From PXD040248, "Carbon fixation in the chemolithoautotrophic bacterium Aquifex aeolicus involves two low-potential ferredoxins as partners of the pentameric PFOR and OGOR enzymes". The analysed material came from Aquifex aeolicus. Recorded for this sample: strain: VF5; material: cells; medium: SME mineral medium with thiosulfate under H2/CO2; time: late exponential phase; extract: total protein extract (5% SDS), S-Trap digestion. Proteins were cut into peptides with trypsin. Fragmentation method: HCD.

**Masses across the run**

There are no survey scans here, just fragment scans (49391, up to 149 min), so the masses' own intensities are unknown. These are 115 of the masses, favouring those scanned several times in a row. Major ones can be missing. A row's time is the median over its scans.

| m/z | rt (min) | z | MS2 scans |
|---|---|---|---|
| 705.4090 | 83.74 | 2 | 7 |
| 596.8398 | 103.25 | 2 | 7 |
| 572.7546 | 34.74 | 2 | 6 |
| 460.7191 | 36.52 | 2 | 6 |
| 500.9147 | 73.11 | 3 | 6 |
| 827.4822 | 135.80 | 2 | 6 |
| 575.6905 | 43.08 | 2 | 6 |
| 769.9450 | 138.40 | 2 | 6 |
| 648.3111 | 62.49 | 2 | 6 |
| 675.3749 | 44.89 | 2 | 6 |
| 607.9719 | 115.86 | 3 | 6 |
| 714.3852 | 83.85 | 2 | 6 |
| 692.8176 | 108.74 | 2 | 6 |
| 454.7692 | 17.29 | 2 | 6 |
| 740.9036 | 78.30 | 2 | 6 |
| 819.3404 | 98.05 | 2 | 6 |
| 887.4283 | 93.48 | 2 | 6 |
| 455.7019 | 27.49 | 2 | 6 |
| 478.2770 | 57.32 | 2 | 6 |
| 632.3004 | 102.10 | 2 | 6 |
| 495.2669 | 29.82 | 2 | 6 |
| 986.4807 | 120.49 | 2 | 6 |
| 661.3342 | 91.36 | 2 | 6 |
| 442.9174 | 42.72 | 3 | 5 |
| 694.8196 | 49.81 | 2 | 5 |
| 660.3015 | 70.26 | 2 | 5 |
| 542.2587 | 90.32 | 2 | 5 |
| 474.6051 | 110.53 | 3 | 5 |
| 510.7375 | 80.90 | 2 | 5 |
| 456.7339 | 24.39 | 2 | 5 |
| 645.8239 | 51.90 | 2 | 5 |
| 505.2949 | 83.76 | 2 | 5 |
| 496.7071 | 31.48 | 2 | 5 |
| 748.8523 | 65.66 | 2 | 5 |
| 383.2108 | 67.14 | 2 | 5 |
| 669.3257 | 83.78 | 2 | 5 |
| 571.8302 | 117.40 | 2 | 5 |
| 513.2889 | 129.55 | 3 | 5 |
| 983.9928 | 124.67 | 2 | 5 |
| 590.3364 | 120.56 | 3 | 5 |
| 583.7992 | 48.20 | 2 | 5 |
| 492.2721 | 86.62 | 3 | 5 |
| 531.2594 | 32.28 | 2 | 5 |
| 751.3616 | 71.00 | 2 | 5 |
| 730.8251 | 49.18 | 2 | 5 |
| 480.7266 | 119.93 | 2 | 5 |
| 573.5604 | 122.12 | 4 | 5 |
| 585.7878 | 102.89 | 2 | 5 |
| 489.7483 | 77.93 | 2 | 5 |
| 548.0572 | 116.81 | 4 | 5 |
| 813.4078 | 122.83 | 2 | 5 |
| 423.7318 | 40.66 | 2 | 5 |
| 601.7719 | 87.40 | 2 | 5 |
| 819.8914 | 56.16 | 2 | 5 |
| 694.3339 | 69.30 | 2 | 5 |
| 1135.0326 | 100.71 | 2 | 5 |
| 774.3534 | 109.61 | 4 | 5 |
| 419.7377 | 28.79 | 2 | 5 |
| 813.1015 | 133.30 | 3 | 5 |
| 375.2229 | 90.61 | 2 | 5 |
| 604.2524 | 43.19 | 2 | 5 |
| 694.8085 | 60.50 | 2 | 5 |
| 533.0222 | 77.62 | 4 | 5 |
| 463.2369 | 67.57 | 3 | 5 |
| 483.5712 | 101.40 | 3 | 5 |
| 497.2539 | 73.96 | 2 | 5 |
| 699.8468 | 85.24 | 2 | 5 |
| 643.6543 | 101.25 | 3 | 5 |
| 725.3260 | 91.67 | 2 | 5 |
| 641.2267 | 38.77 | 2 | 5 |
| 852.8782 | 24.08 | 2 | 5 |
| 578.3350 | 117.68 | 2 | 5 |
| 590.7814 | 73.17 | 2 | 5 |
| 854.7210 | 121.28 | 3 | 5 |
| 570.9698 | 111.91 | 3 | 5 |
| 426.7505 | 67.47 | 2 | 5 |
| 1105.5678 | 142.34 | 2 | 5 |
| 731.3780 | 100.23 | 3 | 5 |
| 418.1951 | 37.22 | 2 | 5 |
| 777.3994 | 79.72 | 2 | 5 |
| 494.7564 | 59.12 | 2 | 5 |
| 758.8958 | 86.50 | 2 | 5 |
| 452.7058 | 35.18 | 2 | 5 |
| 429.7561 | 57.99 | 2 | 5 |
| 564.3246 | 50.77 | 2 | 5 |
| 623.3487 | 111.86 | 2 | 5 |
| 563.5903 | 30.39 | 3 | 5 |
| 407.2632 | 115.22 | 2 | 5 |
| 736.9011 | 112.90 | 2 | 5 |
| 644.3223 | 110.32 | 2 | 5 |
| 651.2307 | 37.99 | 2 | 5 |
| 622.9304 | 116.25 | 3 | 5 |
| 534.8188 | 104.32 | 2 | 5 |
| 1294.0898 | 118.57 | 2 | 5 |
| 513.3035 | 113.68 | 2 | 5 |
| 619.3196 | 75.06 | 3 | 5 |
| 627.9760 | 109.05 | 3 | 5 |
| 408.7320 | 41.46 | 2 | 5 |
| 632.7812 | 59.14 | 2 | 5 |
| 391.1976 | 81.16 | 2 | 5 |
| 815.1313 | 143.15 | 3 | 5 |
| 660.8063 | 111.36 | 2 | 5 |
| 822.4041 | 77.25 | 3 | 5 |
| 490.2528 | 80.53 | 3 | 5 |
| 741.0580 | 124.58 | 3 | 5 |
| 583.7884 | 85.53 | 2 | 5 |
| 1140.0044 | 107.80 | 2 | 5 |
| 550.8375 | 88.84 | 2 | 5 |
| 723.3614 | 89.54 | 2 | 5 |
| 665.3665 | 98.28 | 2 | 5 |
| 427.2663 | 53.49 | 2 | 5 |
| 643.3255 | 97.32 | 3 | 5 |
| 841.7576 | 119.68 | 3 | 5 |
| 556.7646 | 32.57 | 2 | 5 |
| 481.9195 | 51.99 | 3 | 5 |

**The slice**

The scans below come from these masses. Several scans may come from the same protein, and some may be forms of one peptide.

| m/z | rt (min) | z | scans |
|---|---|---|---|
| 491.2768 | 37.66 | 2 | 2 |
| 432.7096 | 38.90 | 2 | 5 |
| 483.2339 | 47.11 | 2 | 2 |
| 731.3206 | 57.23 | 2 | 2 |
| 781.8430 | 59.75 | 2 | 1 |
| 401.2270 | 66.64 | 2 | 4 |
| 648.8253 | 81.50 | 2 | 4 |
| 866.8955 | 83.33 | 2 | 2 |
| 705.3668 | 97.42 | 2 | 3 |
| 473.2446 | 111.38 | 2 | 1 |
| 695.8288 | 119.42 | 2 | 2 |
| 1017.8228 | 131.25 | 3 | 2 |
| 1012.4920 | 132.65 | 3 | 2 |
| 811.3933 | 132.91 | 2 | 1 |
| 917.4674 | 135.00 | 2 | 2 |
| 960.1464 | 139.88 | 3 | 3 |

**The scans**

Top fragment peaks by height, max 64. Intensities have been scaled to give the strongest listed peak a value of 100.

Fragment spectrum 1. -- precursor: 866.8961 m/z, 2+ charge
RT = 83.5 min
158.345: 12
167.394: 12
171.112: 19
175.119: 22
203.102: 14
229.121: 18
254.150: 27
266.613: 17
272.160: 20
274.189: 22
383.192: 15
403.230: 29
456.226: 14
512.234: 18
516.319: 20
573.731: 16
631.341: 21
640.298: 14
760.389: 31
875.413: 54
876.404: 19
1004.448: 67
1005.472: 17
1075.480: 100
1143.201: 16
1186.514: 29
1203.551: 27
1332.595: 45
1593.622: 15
Peak identities: 175.119 -> y1 +R; 274.189 -> y2 +V; 403.230 -> y3 +E; 516.319 -> y4 +I; 631.341 -> y5 +D; 760.389 -> y6 +E; 875.413 -> y7 +D; 1004.448 -> y8 +E; 1075.480 -> y9 +A; 1203.551 -> y10 +Q; 1332.595 -> y11 +E; 171.112 -> b2 +GL; 272.160 -> b3 +T; 1186.514 -> y10-NH3; 254.150 -> b3-H2O; 383.192 -> b4-H2O; 512.234 -> b5-H2O; 640.298 -> b6-H2O
Likeliest peptide: GLTEEQAEDEDIEVR [secure]

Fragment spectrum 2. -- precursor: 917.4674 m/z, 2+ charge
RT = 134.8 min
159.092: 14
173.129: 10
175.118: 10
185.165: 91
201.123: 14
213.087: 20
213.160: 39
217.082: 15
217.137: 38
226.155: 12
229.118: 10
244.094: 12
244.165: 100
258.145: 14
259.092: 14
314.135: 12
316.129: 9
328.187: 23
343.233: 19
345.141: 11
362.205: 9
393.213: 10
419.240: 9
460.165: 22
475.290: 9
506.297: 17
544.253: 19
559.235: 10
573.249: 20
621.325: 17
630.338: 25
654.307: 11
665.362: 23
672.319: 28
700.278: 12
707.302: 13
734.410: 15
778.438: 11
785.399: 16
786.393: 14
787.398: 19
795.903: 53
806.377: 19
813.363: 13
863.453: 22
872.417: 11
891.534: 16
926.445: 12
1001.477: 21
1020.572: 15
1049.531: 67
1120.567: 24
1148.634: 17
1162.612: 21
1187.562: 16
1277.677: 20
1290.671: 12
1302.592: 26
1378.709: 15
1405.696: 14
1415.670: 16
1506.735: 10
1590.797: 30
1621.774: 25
Peak identities: 244.165 -> y2 +PK; 343.233 -> y3 +V; 506.297 -> y4 +Y; 621.325 -> y5 +D; 734.410 -> y6 +I; 863.453 -> y7 +E; 1049.531 -> y8 +W; 1162.612 -> y9 +I; 1290.671 -> y10 +Q; 1405.696 -> y11 +D; 1506.735 -> y12 +T; 1621.774 -> y13 +D; 213.160 -> b2 +VI; 328.187 -> b3 +D; 672.319 -> b6 +TDQ; 785.399 -> b7 +I; 226.155 -> y2-H2O; 654.307 -> b6-H2O; 185.165 -> a2; 201.123 -> int. ID-CO; 217.082 -> int. DT; 229.118 -> int. ID; 244.094 -> int. DQ; 316.129 -> int. WE; 345.141 -> int. TDQ; 460.165 -> int. DTDQ; 159.092 -> Imm-W
Likeliest peptide: VIDTDQIWEIDYVPK [secure]

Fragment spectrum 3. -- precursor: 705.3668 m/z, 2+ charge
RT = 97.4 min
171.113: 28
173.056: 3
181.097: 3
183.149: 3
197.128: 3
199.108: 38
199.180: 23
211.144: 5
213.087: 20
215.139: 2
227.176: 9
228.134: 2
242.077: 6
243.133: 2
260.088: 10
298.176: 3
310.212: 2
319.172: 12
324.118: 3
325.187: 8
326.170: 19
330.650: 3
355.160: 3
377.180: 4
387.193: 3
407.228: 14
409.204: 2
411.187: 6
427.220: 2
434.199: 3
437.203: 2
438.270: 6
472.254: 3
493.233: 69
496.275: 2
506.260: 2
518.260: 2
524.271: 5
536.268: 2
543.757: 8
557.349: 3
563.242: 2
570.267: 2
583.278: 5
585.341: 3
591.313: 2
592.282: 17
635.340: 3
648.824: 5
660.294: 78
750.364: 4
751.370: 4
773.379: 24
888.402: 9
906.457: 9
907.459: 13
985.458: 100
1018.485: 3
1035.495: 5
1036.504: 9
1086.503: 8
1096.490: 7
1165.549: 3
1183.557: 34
Peak identities: 319.172 -> y3 +SGR; 434.199 -> y4 +D; 563.242 -> y5 +E; 660.294 -> y6 +P; 330.650 -> y6++; 773.379 -> y7 +I; 387.193 -> y7++; 888.402 -> y8 +D; 985.458 -> y9 +P; 493.233 -> y9++; 1086.503 -> y10 +T; 543.757 -> y10++; 1183.557 -> y11 +P; 592.282 -> y11++; 648.824 -> y12++ +L; 227.176 -> b2 +LL; 1165.549 -> y11-H2O; 583.278 -> y11-H2O++; 199.180 -> a2; 171.113 -> int. PT-CO; 181.097 -> int. PT-H2O; 183.149 -> int. LP-CO; 199.108 -> int. PT; 211.144 -> int. LP; 213.087 -> int. PD; 242.077 -> int. DSG-H2O; 260.088 -> int. DSG; 326.170 -> int. PDI; 411.187 -> int. PTPD; 427.220 -> int. TPDI; 524.271 -> int. PTPDI
Likeliest peptide: LLPTPDIPEDSGR [secure]

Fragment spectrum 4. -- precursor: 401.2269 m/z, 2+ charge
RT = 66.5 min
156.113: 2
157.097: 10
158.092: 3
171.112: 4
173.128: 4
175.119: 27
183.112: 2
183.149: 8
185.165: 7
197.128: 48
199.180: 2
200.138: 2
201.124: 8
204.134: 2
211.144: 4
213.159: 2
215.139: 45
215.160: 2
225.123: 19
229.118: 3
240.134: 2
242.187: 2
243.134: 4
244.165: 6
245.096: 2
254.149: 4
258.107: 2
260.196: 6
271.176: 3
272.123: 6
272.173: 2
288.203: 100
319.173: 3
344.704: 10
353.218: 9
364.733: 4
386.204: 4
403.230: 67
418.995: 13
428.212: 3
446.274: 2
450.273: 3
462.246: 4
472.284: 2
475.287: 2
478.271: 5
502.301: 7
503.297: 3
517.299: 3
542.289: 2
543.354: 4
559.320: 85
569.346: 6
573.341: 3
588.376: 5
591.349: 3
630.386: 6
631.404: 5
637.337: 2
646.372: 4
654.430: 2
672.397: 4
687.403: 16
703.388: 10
Peak identities: 175.119 -> y1 +R; 288.203 -> y2 +I; 403.230 -> y3 +D; 502.301 -> y4 +V; 559.320 -> y5 +G; 672.397 -> y6 +L; 243.134 -> b2 +EL; 158.092 -> y1-NH3; 271.176 -> y2-NH3; 386.204 -> y3-NH3; 542.289 -> y5-NH3; 225.123 -> b2-H2O; 215.139 -> a2; 157.097 -> int. GV; 171.112 -> int. LG; 201.124 -> int. DI-CO; 229.118 -> int. DI; 272.123 -> int. GVD
Likeliest peptide: ELGVDIR [probable] or ELGVDLR [outside chance]

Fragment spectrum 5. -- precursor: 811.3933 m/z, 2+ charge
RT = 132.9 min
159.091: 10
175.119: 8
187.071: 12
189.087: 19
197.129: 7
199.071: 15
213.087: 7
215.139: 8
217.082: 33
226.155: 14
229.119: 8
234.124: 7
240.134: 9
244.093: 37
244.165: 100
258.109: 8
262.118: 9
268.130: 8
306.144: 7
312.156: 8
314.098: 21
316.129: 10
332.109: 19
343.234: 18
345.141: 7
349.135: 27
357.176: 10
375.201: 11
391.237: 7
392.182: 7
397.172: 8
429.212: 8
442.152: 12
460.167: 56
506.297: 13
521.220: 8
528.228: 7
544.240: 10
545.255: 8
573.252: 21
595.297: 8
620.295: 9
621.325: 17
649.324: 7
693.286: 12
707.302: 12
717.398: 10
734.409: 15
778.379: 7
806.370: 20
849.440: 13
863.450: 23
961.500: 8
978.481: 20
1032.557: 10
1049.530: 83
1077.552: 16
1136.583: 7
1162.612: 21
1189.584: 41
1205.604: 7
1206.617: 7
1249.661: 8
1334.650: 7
Compared with scan 2, the neutral mass is about 212.15 Da lighter. Shared peaks include that scan's y2, y3, y4, y5, y6, y7, y8 and y9. Moved by the same mass: that scan's b6 to 460.167 (b4 here), b7 to 573.252 (b5 here).
Peak identities: 244.165 -> y2 +PK; 343.234 -> y3 +V; 506.297 -> y4 +Y; 621.325 -> y5 +D; 734.409 -> y6 +I; 863.450 -> y7 +E; 1049.530 -> y8 +W; 1162.612 -> y9 +I; 217.082 -> b2 +DT; 332.109 -> b3 +D; 460.167 -> b4 +Q; 573.252 -> b5 +I; 226.155 -> y2-H2O; 199.071 -> b2-H2O; 314.098 -> b3-H2O; 442.152 -> b4-H2O; 189.087 -> a2; 545.255 -> a5; 197.129 -> int. VP; 229.119 -> int. ID; 244.093 -> int. DQ; 316.129 -> int. WE; 345.141 -> int. TDQ; 357.176 -> int. DQI; 392.182 -> int. IDY; 429.212 -> int. IWE; 521.220 -> int. EIDY; 544.240 -> int. WEID; 159.091 -> Imm-W
Likeliest peptide: DTDQIWEIDYVPK [secure]

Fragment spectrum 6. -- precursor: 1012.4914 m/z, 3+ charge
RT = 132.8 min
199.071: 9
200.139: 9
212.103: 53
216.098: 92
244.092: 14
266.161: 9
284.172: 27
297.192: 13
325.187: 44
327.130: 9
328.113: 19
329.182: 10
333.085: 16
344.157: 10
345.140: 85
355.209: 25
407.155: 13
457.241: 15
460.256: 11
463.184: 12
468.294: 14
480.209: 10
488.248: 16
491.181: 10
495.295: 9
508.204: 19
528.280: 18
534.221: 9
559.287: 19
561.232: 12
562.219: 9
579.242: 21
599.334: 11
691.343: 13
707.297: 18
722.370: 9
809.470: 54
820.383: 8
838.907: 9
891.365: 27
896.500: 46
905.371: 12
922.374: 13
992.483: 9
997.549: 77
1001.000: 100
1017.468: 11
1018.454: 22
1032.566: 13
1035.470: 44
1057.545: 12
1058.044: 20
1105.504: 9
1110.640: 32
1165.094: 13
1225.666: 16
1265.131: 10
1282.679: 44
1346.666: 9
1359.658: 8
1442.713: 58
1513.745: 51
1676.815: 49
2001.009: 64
Peak identities: 284.172 -> y2 +HK; 355.209 -> y3 +A; 468.294 -> y4 +L; 599.334 -> y5 +M; 809.470 -> y7 +PL; 896.500 -> y8 +S; 997.549 -> y9 +T; 1110.640 -> y10 +I; 1225.666 -> y11 +D; 1282.679 -> y12 +G; 1442.713 -> y13 +C(+57.02); 1513.745 -> y14 +A; 1676.815 -> y15 +Y; 838.907 -> y15++; 2001.009 -> y18 +PNI; 1001.000 -> y18++; 1057.545 -> y19++ +I; 1165.094 -> y21++ +TN; 216.098 -> b2 +TN; 345.140 -> b3 +E; 508.204 -> b4 +Y; 579.242 -> b5 +A; 707.297 -> b6 +Q; 1035.470 -> b9 +TNI; 1359.658 -> b12 +PNI; 266.161 -> y2-H2O; 992.483 -> y18-NH3++; 199.071 -> b2-NH3; 327.130 -> b3-H2O; 328.113 -> b3-NH3; 491.181 -> b4-NH3; 561.232 -> b5-H2O; 562.219 -> b5-NH3; 905.371 -> b8-NH3; 1017.468 -> b9-H2O; 1018.454 -> b9-NH3; 480.209 -> a4; 212.103 -> int. PN; 244.092 -> int. NE; 325.187 -> int. NIP; 329.182 -> int. TNI; 333.085 -> int. C(+57.02)GD; 344.157 -> int. QTN; 407.155 -> int. NEY; 457.241 -> int. QTNI; 488.248 -> int. PNIY; 559.287 -> int. PNIYA; 1058.044 -> y19++ M+1
Likeliest peptide: TNEYAQTNIPNIYAC(+57.02)GDITSPLMLAHK [secure]

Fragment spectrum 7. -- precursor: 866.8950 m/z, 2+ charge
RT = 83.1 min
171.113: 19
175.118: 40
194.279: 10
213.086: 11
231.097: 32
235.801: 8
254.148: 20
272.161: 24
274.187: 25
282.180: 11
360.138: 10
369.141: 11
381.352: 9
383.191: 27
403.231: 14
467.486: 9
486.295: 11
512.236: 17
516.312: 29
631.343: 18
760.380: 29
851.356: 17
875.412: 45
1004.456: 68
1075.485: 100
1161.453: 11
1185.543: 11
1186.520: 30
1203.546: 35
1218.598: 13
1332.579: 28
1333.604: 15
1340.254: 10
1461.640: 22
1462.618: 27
Same precursor as scan 1 and at about the same time. Recurring here: scan 1's y4, y5, y6, y7, y8, y9, y10 and y11.
Peak identities: 175.118 -> y1 +R; 274.187 -> y2 +V; 403.231 -> y3 +E; 516.312 -> y4 +I; 631.343 -> y5 +D; 760.380 -> y6 +E; 875.412 -> y7 +D; 1004.456 -> y8 +E; 1075.485 -> y9 +A; 1203.546 -> y10 +Q; 1332.579 -> y11 +E; 1461.640 -> y12 +E; 171.113 -> b2 +GL; 272.161 -> b3 +T; 1185.543 -> y10-H2O; 1186.520 -> y10-NH3; 254.148 -> b3-H2O; 383.191 -> b4-H2O; 512.236 -> b5-H2O; 213.086 -> int. TE-H2O; 231.097 -> int. TE; 360.138 -> int. TEE
Likeliest peptide: GLTEEQAEDEDIEVR [secure]

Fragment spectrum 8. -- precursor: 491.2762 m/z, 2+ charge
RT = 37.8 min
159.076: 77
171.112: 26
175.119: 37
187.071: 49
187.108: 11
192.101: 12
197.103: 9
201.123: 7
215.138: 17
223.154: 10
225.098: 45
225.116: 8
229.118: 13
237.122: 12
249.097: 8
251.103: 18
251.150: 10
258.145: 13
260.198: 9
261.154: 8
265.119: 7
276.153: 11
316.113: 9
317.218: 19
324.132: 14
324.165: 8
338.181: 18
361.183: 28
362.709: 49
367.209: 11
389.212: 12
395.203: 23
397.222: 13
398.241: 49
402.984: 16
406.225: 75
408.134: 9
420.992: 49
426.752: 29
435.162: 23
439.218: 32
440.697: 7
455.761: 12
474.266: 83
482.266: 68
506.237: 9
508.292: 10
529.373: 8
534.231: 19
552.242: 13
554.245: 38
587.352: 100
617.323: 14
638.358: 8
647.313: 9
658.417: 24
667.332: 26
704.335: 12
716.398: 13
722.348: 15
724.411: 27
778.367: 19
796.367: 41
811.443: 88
Peak identities: 175.119 -> y1 +R; 361.183 -> y3 +GE; 474.266 -> y4 +L; 587.352 -> y5 +I; 724.411 -> y6 +H; 362.709 -> y6++; 811.443 -> y7 +S; 406.225 -> y7++; 455.761 -> y8++ +V; 171.112 -> b2 +AV; 258.145 -> b3 +S; 395.203 -> b4 +H; 508.292 -> b5 +I; 397.222 -> y7-H2O++; 367.209 -> a4; 159.076 -> int. GE-CO; 187.071 -> int. GE; 187.108 -> int. VS; 197.103 -> int. SH-CO; 223.154 -> int. HI-CO; 225.098 -> int. SH; 251.150 -> int. HI; 324.165 -> int. VSH; 338.181 -> int. SHI
Likeliest peptide: AVSHILGER [secure]

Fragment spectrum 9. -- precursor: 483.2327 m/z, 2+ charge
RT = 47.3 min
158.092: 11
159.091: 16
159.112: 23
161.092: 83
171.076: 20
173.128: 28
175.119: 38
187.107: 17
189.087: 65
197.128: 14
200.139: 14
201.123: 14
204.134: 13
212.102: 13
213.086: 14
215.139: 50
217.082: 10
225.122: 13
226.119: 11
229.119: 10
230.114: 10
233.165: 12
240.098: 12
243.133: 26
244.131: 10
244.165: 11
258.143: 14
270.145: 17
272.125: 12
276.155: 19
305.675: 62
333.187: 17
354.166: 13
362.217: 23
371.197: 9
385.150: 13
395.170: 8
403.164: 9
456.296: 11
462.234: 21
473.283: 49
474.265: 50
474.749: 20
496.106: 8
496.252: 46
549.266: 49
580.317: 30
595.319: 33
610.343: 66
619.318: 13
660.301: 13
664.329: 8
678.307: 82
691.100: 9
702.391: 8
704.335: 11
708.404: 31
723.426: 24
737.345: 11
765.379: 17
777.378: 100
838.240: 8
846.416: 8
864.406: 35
Peak identities: 276.155 -> y2 +EK; 462.234 -> y3 +W; 549.266 -> y4 +S; 678.307 -> y5 +E; 777.378 -> y6 +V; 864.406 -> y7 +S; 189.087 -> b2 +TS; 258.143 -> y2-H2O; 660.301 -> y5-H2O; 171.076 -> b2-H2O; 270.145 -> b3-H2O; 161.092 -> a2; 385.150 -> int. ESW-H2O; 403.164 -> int. ESW; 159.091 -> Imm-W
Likeliest peptide: TSVESWEK [secure]

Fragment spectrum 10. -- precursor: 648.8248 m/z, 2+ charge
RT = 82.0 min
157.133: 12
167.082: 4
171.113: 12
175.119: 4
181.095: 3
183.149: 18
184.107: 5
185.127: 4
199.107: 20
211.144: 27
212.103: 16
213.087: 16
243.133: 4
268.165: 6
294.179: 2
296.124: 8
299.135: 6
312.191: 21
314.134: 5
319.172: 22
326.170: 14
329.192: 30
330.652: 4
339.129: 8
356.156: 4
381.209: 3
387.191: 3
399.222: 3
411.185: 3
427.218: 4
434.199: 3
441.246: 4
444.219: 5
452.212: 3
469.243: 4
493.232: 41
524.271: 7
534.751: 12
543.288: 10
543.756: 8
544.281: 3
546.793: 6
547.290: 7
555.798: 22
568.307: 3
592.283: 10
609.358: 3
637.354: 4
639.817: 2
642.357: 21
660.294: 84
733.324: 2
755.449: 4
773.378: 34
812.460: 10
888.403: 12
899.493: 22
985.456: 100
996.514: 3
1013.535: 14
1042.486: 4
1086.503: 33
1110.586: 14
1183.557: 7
Compared with scan 3, the neutral mass is about 113.08 Da lighter. Shared peaks include scan 3's y7++, y8, y9, y9++, y10, y10++, y11 and y11++.
Peak identities: 175.119 -> y1 +R; 319.172 -> y3 +SG; 434.199 -> y4 +D; 660.294 -> y6 +PE; 330.652 -> y6++; 773.378 -> y7 +I; 387.191 -> y7++; 888.403 -> y8 +D; 985.456 -> y9 +P; 493.232 -> y9++; 1086.503 -> y10 +T; 543.756 -> y10++; 1183.557 -> y11 +P; 592.283 -> y11++; 211.144 -> b2 +LP; 312.191 -> b3 +T; 524.271 -> b5 +PD; 637.354 -> b6 +I; 534.751 -> y10-H2O++; 294.179 -> b3-H2O; 183.149 -> a2; 609.358 -> a6; 639.817 -> precursor-H2O++; 171.113 -> int. PT-CO; 181.095 -> int. PT-H2O; 199.107 -> int. PT; 213.087 -> int. PD; 296.124 -> int. TPD-H2O; 314.134 -> int. TPD; 326.170 -> int. PDI; 411.185 -> int. PTPD; 427.218 -> int. TPDI
Likeliest peptide: LPTPDIPEDSGR [secure]

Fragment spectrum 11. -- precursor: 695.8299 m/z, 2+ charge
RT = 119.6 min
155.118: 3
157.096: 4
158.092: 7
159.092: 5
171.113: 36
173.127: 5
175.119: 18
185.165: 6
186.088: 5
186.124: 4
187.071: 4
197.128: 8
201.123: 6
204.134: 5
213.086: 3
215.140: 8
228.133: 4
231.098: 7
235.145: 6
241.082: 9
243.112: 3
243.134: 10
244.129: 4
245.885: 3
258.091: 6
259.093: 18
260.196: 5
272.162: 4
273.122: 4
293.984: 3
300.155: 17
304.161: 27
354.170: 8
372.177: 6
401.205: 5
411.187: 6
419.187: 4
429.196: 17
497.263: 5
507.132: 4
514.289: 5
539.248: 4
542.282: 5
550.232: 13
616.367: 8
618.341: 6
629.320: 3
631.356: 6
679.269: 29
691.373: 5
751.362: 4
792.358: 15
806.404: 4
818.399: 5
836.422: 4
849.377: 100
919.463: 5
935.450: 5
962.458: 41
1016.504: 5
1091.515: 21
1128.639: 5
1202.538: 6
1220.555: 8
Peak identities: 175.119 -> y1 +R; 304.161 -> y2 +E; 419.187 -> y3 +D; 550.232 -> y4 +M; 679.269 -> y5 +E; 792.358 -> y6 +I; 849.377 -> y7 +G; 962.458 -> y8 +L; 1091.515 -> y9 +E; 1220.555 -> y10 +E; 171.113 -> b2 +GL; 300.155 -> b3 +E; 429.196 -> b4 +E; 542.282 -> b5 +L; 158.092 -> y1-NH3; 1202.538 -> y10-H2O; 411.187 -> b4-H2O; 272.162 -> a3; 401.205 -> a4; 514.289 -> a5; 215.140 -> int. LE-CO; 231.098 -> int. EE-CO; 241.082 -> int. EE-H2O; 243.134 -> int. LE; 259.093 -> int. EE; 372.177 -> int. LEE
Likeliest peptide: GLEELGIEMDER [secure]

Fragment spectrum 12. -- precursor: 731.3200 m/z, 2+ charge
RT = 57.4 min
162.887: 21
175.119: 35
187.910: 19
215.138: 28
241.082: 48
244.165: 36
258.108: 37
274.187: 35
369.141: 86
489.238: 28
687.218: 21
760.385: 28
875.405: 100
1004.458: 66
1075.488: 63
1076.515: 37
Compared with scan 7, this peptide measures about 271.15 Da lighter. The peaks in common include scan 7's y1, y2, y6, y7, y8 and y9.
Peak identities: 175.119 -> y1 +R; 274.187 -> y2 +V; 760.385 -> y6; 875.405 -> y7 +D; 1004.458 -> y8 +E; 1075.488 -> y9 +A; 241.082 -> b2-H2O; 369.141 -> b3-H2O; 258.108 -> int. EQ
Likeliest peptide: EEQAEDEDIEVR [secure]

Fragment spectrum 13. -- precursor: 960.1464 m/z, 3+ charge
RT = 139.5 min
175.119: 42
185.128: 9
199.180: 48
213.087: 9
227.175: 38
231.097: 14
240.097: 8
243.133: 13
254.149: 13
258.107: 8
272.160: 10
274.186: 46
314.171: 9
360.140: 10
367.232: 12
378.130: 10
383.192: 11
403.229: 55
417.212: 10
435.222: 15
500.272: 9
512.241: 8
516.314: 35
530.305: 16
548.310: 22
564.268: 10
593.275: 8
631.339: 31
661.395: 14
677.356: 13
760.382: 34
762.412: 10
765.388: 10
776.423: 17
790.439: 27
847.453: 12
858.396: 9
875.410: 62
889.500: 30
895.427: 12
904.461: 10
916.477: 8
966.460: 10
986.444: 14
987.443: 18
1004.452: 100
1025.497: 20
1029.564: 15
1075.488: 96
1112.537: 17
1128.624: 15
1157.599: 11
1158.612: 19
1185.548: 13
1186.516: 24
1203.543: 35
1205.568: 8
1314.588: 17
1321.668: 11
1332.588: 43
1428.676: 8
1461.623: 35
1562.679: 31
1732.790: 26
Compared with scan 1, the neutral mass is about 1145.64 Da heavier. Recurring here: that scan's y4, y5, y6, y7, y8, y9, y10 and y11.
Peak identities: 175.119 -> y1 +R; 274.186 -> y2 +V; 403.229 -> y3 +E; 516.314 -> y4 +I; 631.339 -> y5 +D; 760.382 -> y6 +E; 875.410 -> y7 +D; 1004.452 -> y8 +E; 1075.488 -> y9 +A; 1203.543 -> y10 +Q; 1332.588 -> y11 +E; 1461.623 -> y12 +E; 1562.679 -> y13 +T; 1732.790 -> y15 +GL; 227.175 -> b2 +II; 548.310 -> b5 +YSA; 661.395 -> b6 +L; 790.439 -> b7 +E; 889.500 -> b8 +V; 986.444 -> y8-H2O; 1186.516 -> y10-NH3; 593.275 -> y10-H2O++; 1314.588 -> y11-H2O; 1029.564 -> b10-H2O; 1128.624 -> b11-H2O; 199.180 -> a2; 185.128 -> int. AL; 213.087 -> int. TE-H2O; 231.097 -> int. TE; 240.097 -> int. EQ-H2O; 243.133 -> int. LE; 254.149 -> int. SAL-H2O; 258.107 -> int. EQ; 272.160 -> int. SAL; 314.171 -> int. ALE; 360.140 -> int. TEE; 435.222 -> int. IYSA
Likeliest peptide: IIYSALEVASVGLTEEQAEDEDIEVR [secure]

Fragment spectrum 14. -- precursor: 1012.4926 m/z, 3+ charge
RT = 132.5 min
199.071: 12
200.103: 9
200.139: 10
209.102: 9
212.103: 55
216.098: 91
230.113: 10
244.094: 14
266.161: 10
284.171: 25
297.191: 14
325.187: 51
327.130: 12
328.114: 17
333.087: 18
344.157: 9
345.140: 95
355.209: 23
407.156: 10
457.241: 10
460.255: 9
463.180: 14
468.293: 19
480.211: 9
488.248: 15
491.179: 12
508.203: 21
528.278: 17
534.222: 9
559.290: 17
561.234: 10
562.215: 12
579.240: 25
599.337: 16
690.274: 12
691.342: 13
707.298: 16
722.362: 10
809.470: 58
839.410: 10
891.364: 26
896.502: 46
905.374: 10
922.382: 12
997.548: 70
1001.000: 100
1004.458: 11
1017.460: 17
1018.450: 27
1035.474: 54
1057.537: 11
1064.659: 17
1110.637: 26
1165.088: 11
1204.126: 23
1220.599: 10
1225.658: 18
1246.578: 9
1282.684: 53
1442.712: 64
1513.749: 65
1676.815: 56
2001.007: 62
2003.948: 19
Same precursor as scan 6 and at about the same time. Shared peaks include that scan's y12, y13, y14, y15, y18, y18++, y19++ and y21++.
Peak identities: 284.171 -> y2 +HK; 355.209 -> y3 +A; 468.293 -> y4 +L; 599.337 -> y5 +M; 809.470 -> y7 +PL; 896.502 -> y8 +S; 997.548 -> y9 +T; 1110.637 -> y10 +I; 1225.658 -> y11 +D; 1282.684 -> y12 +G; 1442.712 -> y13 +C(+57.02); 1513.749 -> y14 +A; 1676.815 -> y15 +Y; 2001.007 -> y18 +PNI; 1001.000 -> y18++; 1057.537 -> y19++ +I; 1165.088 -> y21++ +TN; 216.098 -> b2 +TN; 345.140 -> b3 +E; 508.203 -> b4 +Y; 579.240 -> b5 +A; 707.298 -> b6 +Q; 922.382 -> b8 +TN; 1035.474 -> b9 +I; 1246.578 -> b11 +PN; 266.161 -> y2-H2O; 1220.599 -> y22-NH3++; 199.071 -> b2-NH3; 327.130 -> b3-H2O; 328.114 -> b3-NH3; 491.179 -> b4-NH3; 561.234 -> b5-H2O; 562.215 -> b5-NH3; 690.274 -> b6-NH3; 1017.460 -> b9-H2O; 1018.450 -> b9-NH3; 480.211 -> a4; 200.103 -> int. AQ; 209.102 -> int. AH; 212.103 -> int. PN; 230.113 -> int. QT; 244.094 -> int. NE; 325.187 -> int. NIP; 333.087 -> int. C(+57.02)GD; 344.157 -> int. QTN; 407.156 -> int. NEY; 457.241 -> int. QTNI; 488.248 -> int. PNIY; 559.290 -> int. PNIYA
Likeliest peptide: TNEYAQTNIPNIYAC(+57.02)GDITSPLMLAHK [secure]

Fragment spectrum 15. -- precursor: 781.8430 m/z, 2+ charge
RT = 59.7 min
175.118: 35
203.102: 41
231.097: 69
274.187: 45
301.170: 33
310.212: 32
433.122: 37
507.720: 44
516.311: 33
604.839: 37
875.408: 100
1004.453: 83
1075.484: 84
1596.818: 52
Compared with scan 12, this peptide measures about 101.05 Da heavier. The peaks in common include that scan's y1, y2, y7, y8 and y9.
Peak identities: 175.118 -> y1 +R; 274.187 -> y2 +V; 516.311 -> y4 +IE; 875.408 -> y7 +DED; 1004.453 -> y8 +E; 1075.484 -> y9 +A; 231.097 -> b2 +TE; 203.102 -> a2
Likeliest peptide: TEEQAEDEDIEVR [secure]

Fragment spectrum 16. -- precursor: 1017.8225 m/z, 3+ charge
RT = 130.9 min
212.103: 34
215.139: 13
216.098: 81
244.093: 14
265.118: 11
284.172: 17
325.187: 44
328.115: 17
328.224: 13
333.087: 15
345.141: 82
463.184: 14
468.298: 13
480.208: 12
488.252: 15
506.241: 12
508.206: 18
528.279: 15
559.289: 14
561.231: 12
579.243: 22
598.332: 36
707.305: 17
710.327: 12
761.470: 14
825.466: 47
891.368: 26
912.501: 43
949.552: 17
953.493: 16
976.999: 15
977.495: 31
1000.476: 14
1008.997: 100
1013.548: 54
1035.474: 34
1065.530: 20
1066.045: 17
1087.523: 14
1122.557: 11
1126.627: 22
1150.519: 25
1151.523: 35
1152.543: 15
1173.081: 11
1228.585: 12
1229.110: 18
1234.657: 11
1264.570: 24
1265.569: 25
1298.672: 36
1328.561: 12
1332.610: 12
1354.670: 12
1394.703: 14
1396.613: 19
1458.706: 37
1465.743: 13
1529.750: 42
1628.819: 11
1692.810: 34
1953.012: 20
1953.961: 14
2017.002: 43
Compared with scan 14, the neutral mass is about 15.99 Da heavier. The peaks in common include scan 14's b2, b3, b4, b5, b6, b9, y2 and y4. Shifted by that mass: scan 14's y7 to 825.466, y8 to 912.501, y9 to 1013.548, y10 to 1126.627, y12 to 1298.672.
Peak identities: 284.172 -> y2 +HK; 468.298 -> y4 +LA; 825.466 -> y7 +PLM(+15.99); 912.501 -> y8 +S; 1013.548 -> y9 +T; 1126.627 -> y10 +I; 1298.672 -> y12 +GD; 1458.706 -> y13 +C(+57.02); 1529.750 -> y14 +A; 1692.810 -> y15 +Y; 2017.002 -> y18 +PNI; 1008.997 -> y18++; 1065.530 -> y19++ +I; 1122.557 -> y20++ +N; 1173.081 -> y21++ +T; 216.098 -> b2 +TN; 345.141 -> b3 +E; 508.206 -> b4 +Y; 579.243 -> b5 +A; 707.305 -> b6 +Q; 1035.474 -> b9 +TNI; 761.470 -> y7-CH4SO; 949.552 -> y9-CH4SO; 1394.703 -> y13-CH4SO; 1465.743 -> y14-CH4SO; 1628.819 -> y15-CH4SO; 976.999 -> y18-CH4SO++; 1000.476 -> y18-NH3++; 1228.585 -> y22-NH3++; 328.115 -> b3-NH3; 561.231 -> b5-H2O; 480.208 -> a4; 212.103 -> int. PN; 215.139 -> int. IT; 244.093 -> int. NE; 325.187 -> int. NIP; 333.087 -> int. C(+57.02)GD; 488.252 -> int. PNIY; 559.289 -> int. PNIYA; 977.495 -> y18-CH4SO++ M+1
Likeliest peptide: TNEYAQTNIPNIYAC(+57.02)GDITSPLM(+15.99)LAHK [secure]

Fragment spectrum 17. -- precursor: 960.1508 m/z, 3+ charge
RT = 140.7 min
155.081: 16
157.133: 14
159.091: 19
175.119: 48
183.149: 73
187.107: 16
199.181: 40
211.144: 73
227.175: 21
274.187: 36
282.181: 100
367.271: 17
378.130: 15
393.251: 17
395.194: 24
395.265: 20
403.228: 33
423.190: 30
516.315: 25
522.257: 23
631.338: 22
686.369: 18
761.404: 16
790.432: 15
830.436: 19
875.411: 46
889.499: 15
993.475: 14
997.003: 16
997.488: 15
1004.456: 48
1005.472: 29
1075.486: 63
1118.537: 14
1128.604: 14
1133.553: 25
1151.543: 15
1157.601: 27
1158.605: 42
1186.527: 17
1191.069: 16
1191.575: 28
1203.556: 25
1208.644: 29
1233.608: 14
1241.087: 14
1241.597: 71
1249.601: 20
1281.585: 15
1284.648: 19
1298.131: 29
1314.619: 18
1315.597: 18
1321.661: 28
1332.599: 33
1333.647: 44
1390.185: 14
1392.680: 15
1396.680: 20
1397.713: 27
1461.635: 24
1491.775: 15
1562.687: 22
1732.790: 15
The same precursor as scan 13. Shared peaks include that scan's y7, y8, y9, y10, y11, y12, y13 and y15.
Peak identities: 175.119 -> y1 +R; 274.187 -> y2 +V; 403.228 -> y3 +E; 516.315 -> y4 +I; 631.338 -> y5 +D; 875.411 -> y7 +DE; 1004.456 -> y8 +E; 1075.486 -> y9 +A; 1203.556 -> y10 +Q; 1332.599 -> y11 +E; 1461.635 -> y12 +E; 1562.687 -> y13 +T; 1732.790 -> y15 +GL; 227.175 -> b2 +II; 790.432 -> b7; 889.499 -> b8 +V; 1186.527 -> y10-NH3; 199.181 -> a2
Likeliest peptide: IIYSALEVASVGLTEEQAEDEDIEVR [probable]

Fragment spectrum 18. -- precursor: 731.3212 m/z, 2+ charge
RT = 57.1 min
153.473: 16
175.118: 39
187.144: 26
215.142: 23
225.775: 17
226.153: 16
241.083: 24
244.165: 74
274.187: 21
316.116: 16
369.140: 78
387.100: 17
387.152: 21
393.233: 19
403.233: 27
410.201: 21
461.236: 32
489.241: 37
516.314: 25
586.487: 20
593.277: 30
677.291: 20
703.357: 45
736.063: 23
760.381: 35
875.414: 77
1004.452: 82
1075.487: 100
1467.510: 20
The same precursor as scan 12 and at about the same time. Recurring here: that scan's y1, y2, y6, y7, y8 and y9.
Peak identities: 175.118 -> y1 +R; 274.187 -> y2 +V; 403.233 -> y3 +E; 516.314 -> y4 +I; 760.381 -> y6 +ED; 875.414 -> y7 +D; 1004.452 -> y8 +E; 1075.487 -> y9 +A; 387.152 -> b3 +EEQ; 593.277 -> y10-H2O++; 241.083 -> b2-H2O; 369.140 -> b3-H2O; 316.116 -> int. AED
Likeliest peptide: EEQAEDEDIEVR [secure]

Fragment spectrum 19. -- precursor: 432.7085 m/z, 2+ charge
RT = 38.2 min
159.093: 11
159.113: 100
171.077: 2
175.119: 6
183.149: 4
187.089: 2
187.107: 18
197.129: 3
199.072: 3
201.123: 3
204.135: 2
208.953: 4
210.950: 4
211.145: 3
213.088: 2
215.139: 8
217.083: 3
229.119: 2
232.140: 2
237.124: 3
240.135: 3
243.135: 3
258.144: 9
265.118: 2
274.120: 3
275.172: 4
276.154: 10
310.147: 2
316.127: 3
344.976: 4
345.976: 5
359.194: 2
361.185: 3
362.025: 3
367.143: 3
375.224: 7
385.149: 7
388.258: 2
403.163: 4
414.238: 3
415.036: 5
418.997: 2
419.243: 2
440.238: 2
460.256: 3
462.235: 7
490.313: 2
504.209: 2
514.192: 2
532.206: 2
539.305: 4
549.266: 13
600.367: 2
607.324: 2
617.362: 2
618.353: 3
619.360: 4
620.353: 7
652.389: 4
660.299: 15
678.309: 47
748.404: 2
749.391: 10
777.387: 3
Relative to scan 9, this peptide measures about 101.05 Da lighter. Recurring here: that scan's y2, y3, y4 and y5.
Peak identities: 276.154 -> y2 +EK; 462.235 -> y3 +W; 549.266 -> y4 +S; 678.309 -> y5 +E; 187.107 -> b2 +SV; 258.144 -> y2-H2O; 660.299 -> y5-H2O; 159.113 -> a2; 199.072 -> int. ES-H2O; 201.123 -> int. VE-CO; 217.083 -> int. ES; 229.119 -> int. VE; 274.120 -> int. SW; 316.127 -> int. WE; 385.149 -> int. ESW-H2O; 403.163 -> int. ESW; 532.206 -> int. ESWE; 159.093 -> Imm-W
Likeliest peptide: SVESWEK [secure]

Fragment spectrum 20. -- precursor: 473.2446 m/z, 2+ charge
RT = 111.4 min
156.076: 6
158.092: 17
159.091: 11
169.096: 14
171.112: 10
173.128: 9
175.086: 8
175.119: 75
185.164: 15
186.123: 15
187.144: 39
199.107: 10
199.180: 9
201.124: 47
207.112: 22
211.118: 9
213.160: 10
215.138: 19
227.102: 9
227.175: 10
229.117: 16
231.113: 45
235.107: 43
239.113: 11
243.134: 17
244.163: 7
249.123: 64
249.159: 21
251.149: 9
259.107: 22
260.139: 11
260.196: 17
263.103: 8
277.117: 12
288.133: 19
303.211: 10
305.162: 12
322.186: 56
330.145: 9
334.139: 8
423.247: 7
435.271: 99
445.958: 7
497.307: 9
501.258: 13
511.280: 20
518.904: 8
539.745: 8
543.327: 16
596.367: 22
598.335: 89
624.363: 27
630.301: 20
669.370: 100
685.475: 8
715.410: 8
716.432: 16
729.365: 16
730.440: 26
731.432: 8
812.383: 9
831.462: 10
Peak identities: 175.119 -> y1 +R; 322.186 -> y2 +F; 435.271 -> y3 +I; 598.335 -> y4 +Y; 669.370 -> y5 +A; 277.117 -> b2 +EF; 158.092 -> y1-NH3; 305.162 -> y2-NH3; 259.107 -> b2-H2O; 330.145 -> b3-H2O; 249.123 -> a2; 207.112 -> int. AY-CO; 235.107 -> int. AY
Likeliest peptide: EFAYIFR [secure]

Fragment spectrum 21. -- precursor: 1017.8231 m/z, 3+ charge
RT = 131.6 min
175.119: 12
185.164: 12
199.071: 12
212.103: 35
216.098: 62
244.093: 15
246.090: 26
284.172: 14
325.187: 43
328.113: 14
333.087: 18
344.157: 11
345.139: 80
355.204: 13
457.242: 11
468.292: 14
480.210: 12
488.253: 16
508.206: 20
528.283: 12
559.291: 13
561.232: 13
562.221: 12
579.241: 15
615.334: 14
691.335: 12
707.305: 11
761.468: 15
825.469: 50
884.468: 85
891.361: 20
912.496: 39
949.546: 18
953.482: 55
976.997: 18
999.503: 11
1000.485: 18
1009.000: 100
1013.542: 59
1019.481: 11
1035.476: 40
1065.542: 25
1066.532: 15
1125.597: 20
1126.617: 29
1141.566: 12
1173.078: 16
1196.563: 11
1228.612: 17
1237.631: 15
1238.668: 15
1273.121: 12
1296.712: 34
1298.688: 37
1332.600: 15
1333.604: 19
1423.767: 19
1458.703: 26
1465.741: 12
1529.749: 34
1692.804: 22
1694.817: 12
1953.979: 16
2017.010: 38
Same precursor as scan 16. Recurring here: that scan's y12, y13, y14, y15, y18, y18++, y19++ and y21++.
Peak identities: 284.172 -> y2 +HK; 355.204 -> y3 +A; 468.292 -> y4 +L; 615.334 -> y5 +M(+15.99); 825.469 -> y7 +PL; 912.496 -> y8 +S; 1013.542 -> y9 +T; 1126.617 -> y10 +I; 1298.688 -> y12 +GD; 1458.703 -> y13 +C(+57.02); 1529.749 -> y14 +A; 1692.804 -> y15 +Y; 2017.010 -> y18 +PNI; 1009.000 -> y18++; 1065.542 -> y19++ +I; 1173.078 -> y21++ +TN; 216.098 -> b2 +TN; 345.139 -> b3 +E; 508.206 -> b4 +Y; 579.241 -> b5 +A; 707.305 -> b6 +Q; 1035.476 -> b9 +TNI; 761.468 -> y7-CH4SO; 949.546 -> y9-CH4SO; 1465.741 -> y14-CH4SO; 976.997 -> y18-CH4SO++; 1000.485 -> y18-NH3++; 1228.612 -> y22-NH3++; 199.071 -> b2-NH3; 328.113 -> b3-NH3; 561.232 -> b5-H2O; 562.221 -> b5-NH3; 480.210 -> a4; 212.103 -> int. PN; 244.093 -> int. NE; 325.187 -> int. NIP; 333.087 -> int. C(+57.02)GD; 344.157 -> int. QTN; 457.242 -> int. QTNI; 488.253 -> int. PNIY; 559.291 -> int. PNIYA
Likeliest peptide: TNEYAQTNIPNIYAC(+57.02)GDITSPLM(+15.99)LAHK [secure]

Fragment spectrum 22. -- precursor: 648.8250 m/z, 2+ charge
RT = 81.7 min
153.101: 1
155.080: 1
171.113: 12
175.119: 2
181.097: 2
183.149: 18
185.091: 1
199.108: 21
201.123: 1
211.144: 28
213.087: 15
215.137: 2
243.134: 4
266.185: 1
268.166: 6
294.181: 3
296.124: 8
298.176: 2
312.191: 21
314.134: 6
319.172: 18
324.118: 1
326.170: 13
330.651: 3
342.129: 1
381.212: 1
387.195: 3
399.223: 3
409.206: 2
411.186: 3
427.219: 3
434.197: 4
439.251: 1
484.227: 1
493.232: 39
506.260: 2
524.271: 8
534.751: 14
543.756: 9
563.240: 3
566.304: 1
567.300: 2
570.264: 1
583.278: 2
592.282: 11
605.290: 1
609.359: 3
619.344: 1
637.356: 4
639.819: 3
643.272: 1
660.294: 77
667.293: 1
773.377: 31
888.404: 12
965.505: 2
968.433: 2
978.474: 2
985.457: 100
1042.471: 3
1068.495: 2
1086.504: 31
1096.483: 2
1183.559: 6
Same precursor as scan 10 and at about the same time. Shared peaks include scan 10's y7++, y8, y9, y9++, y10, y10++, y11 and y11++.
Peak identities: 175.119 -> y1 +R; 319.172 -> y3 +SG; 434.197 -> y4 +D; 563.240 -> y5 +E; 660.294 -> y6 +P; 330.651 -> y6++; 773.377 -> y7 +I; 387.195 -> y7++; 888.404 -> y8 +D; 985.457 -> y9 +P; 493.232 -> y9++; 1086.504 -> y10 +T; 543.756 -> y10++; 1183.559 -> y11 +P; 592.282 -> y11++; 211.144 -> b2 +LP; 312.191 -> b3 +T; 524.271 -> b5 +PD; 637.356 -> b6 +I; 978.474 -> b9 +PED; 643.272 -> y6-NH3; 968.433 -> y9-NH3; 484.227 -> y9-H2O++; 1068.495 -> y10-H2O; 534.751 -> y10-H2O++; 583.278 -> y11-H2O++; 294.181 -> b3-H2O; 506.260 -> b5-H2O; 619.344 -> b6-H2O; 183.149 -> a2; 609.359 -> a6; 639.819 -> precursor-H2O++; 171.113 -> int. PT-CO; 181.097 -> int. PT-H2O; 185.091 -> int. PD-CO; 199.108 -> int. PT; 213.087 -> int. PD; 296.124 -> int. TPD-H2O; 314.134 -> int. TPD; 324.118 -> int. PED-H2O; 326.170 -> int. PDI; 342.129 -> int. PED; 411.186 -> int. PTPD; 427.219 -> int. TPDI; 667.293 -> int. PDIPED
Likeliest peptide: LPTPDIPEDSGR [secure]

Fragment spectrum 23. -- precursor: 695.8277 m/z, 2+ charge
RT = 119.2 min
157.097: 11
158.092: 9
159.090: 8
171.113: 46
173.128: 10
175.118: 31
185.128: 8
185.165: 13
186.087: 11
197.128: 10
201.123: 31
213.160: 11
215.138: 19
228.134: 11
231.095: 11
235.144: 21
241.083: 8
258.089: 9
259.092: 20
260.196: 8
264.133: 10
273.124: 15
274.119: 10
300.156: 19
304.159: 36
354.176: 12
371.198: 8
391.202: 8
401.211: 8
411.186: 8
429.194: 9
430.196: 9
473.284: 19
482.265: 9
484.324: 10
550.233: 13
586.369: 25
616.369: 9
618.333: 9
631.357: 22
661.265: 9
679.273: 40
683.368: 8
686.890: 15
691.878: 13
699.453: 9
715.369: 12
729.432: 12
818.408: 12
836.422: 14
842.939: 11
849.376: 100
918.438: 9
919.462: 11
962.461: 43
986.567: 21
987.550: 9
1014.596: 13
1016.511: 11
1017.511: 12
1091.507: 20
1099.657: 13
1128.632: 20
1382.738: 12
Same precursor as scan 11 and at about the same time. Recurring here: scan 11's b4, y1, y2, y4, y5, y7, y8 and y9.
Peak identities: 175.118 -> y1 +R; 304.159 -> y2 +E; 550.233 -> y4 +MD; 679.273 -> y5 +E; 849.376 -> y7 +GI; 962.461 -> y8 +L; 1091.507 -> y9 +E; 171.113 -> b2 +GL; 300.156 -> b3 +E; 429.194 -> b4 +E; 158.092 -> y1-NH3; 661.265 -> y5-H2O; 411.186 -> b4-H2O
Likeliest peptide: GLEELGIEMDER [secure]

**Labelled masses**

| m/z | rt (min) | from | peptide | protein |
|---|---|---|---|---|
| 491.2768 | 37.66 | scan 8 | AVSHILGER | lpdA |
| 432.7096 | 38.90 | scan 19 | SVESWEK | lpdA |
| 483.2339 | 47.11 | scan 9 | TSVESWEK | lpdA |
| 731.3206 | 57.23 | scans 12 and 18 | EEQAEDEDIEVR | lpdA |
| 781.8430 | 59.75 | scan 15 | TEEQAEDEDIEVR | lpdA |
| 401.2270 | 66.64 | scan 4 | ELGVDIR | lpdA |
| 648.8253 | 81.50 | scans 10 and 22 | LPTPDIPEDSGR | lpdA |
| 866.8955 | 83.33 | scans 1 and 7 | GLTEEQAEDEDIEVR | lpdA |
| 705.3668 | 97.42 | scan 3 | LLPTPDIPEDSGR | lpdA |
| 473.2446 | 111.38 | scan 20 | EFAYIFR | lpdA |
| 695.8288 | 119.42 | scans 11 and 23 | GLEELGIEMDER | lpdA |
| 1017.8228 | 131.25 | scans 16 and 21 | TNEYAQTNIPNIYAC(+57.02)GDITSPLM(+15.99)LAHK | lpdA |
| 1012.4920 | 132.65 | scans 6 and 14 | TNEYAQTNIPNIYAC(+57.02)GDITSPLMLAHK | lpdA |
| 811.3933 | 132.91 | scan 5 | DTDQIWEIDYVPK | lpdA |
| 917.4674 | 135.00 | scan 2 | VIDTDQIWEIDYVPK | lpdA |
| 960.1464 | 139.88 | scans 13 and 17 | IIYSALEVASVGLTEEQAEDEDIEVR | lpdA |

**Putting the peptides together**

- Scans 1, 2, 3, 4, 5, 6, 7, 8, 9, 10, 11, 12, 13, 14, 15, 16, 17, 18, 19, 20, 21, 22 and 23: 15 peptides of Dihydrolipoyl dehydrogenase (lpdA, O66945). These scans cover residues 157-171, 184-190, 205-217, 225-231, 234-241, 275-286, 291-317, 325-333 and 345-370 of its 465 residues.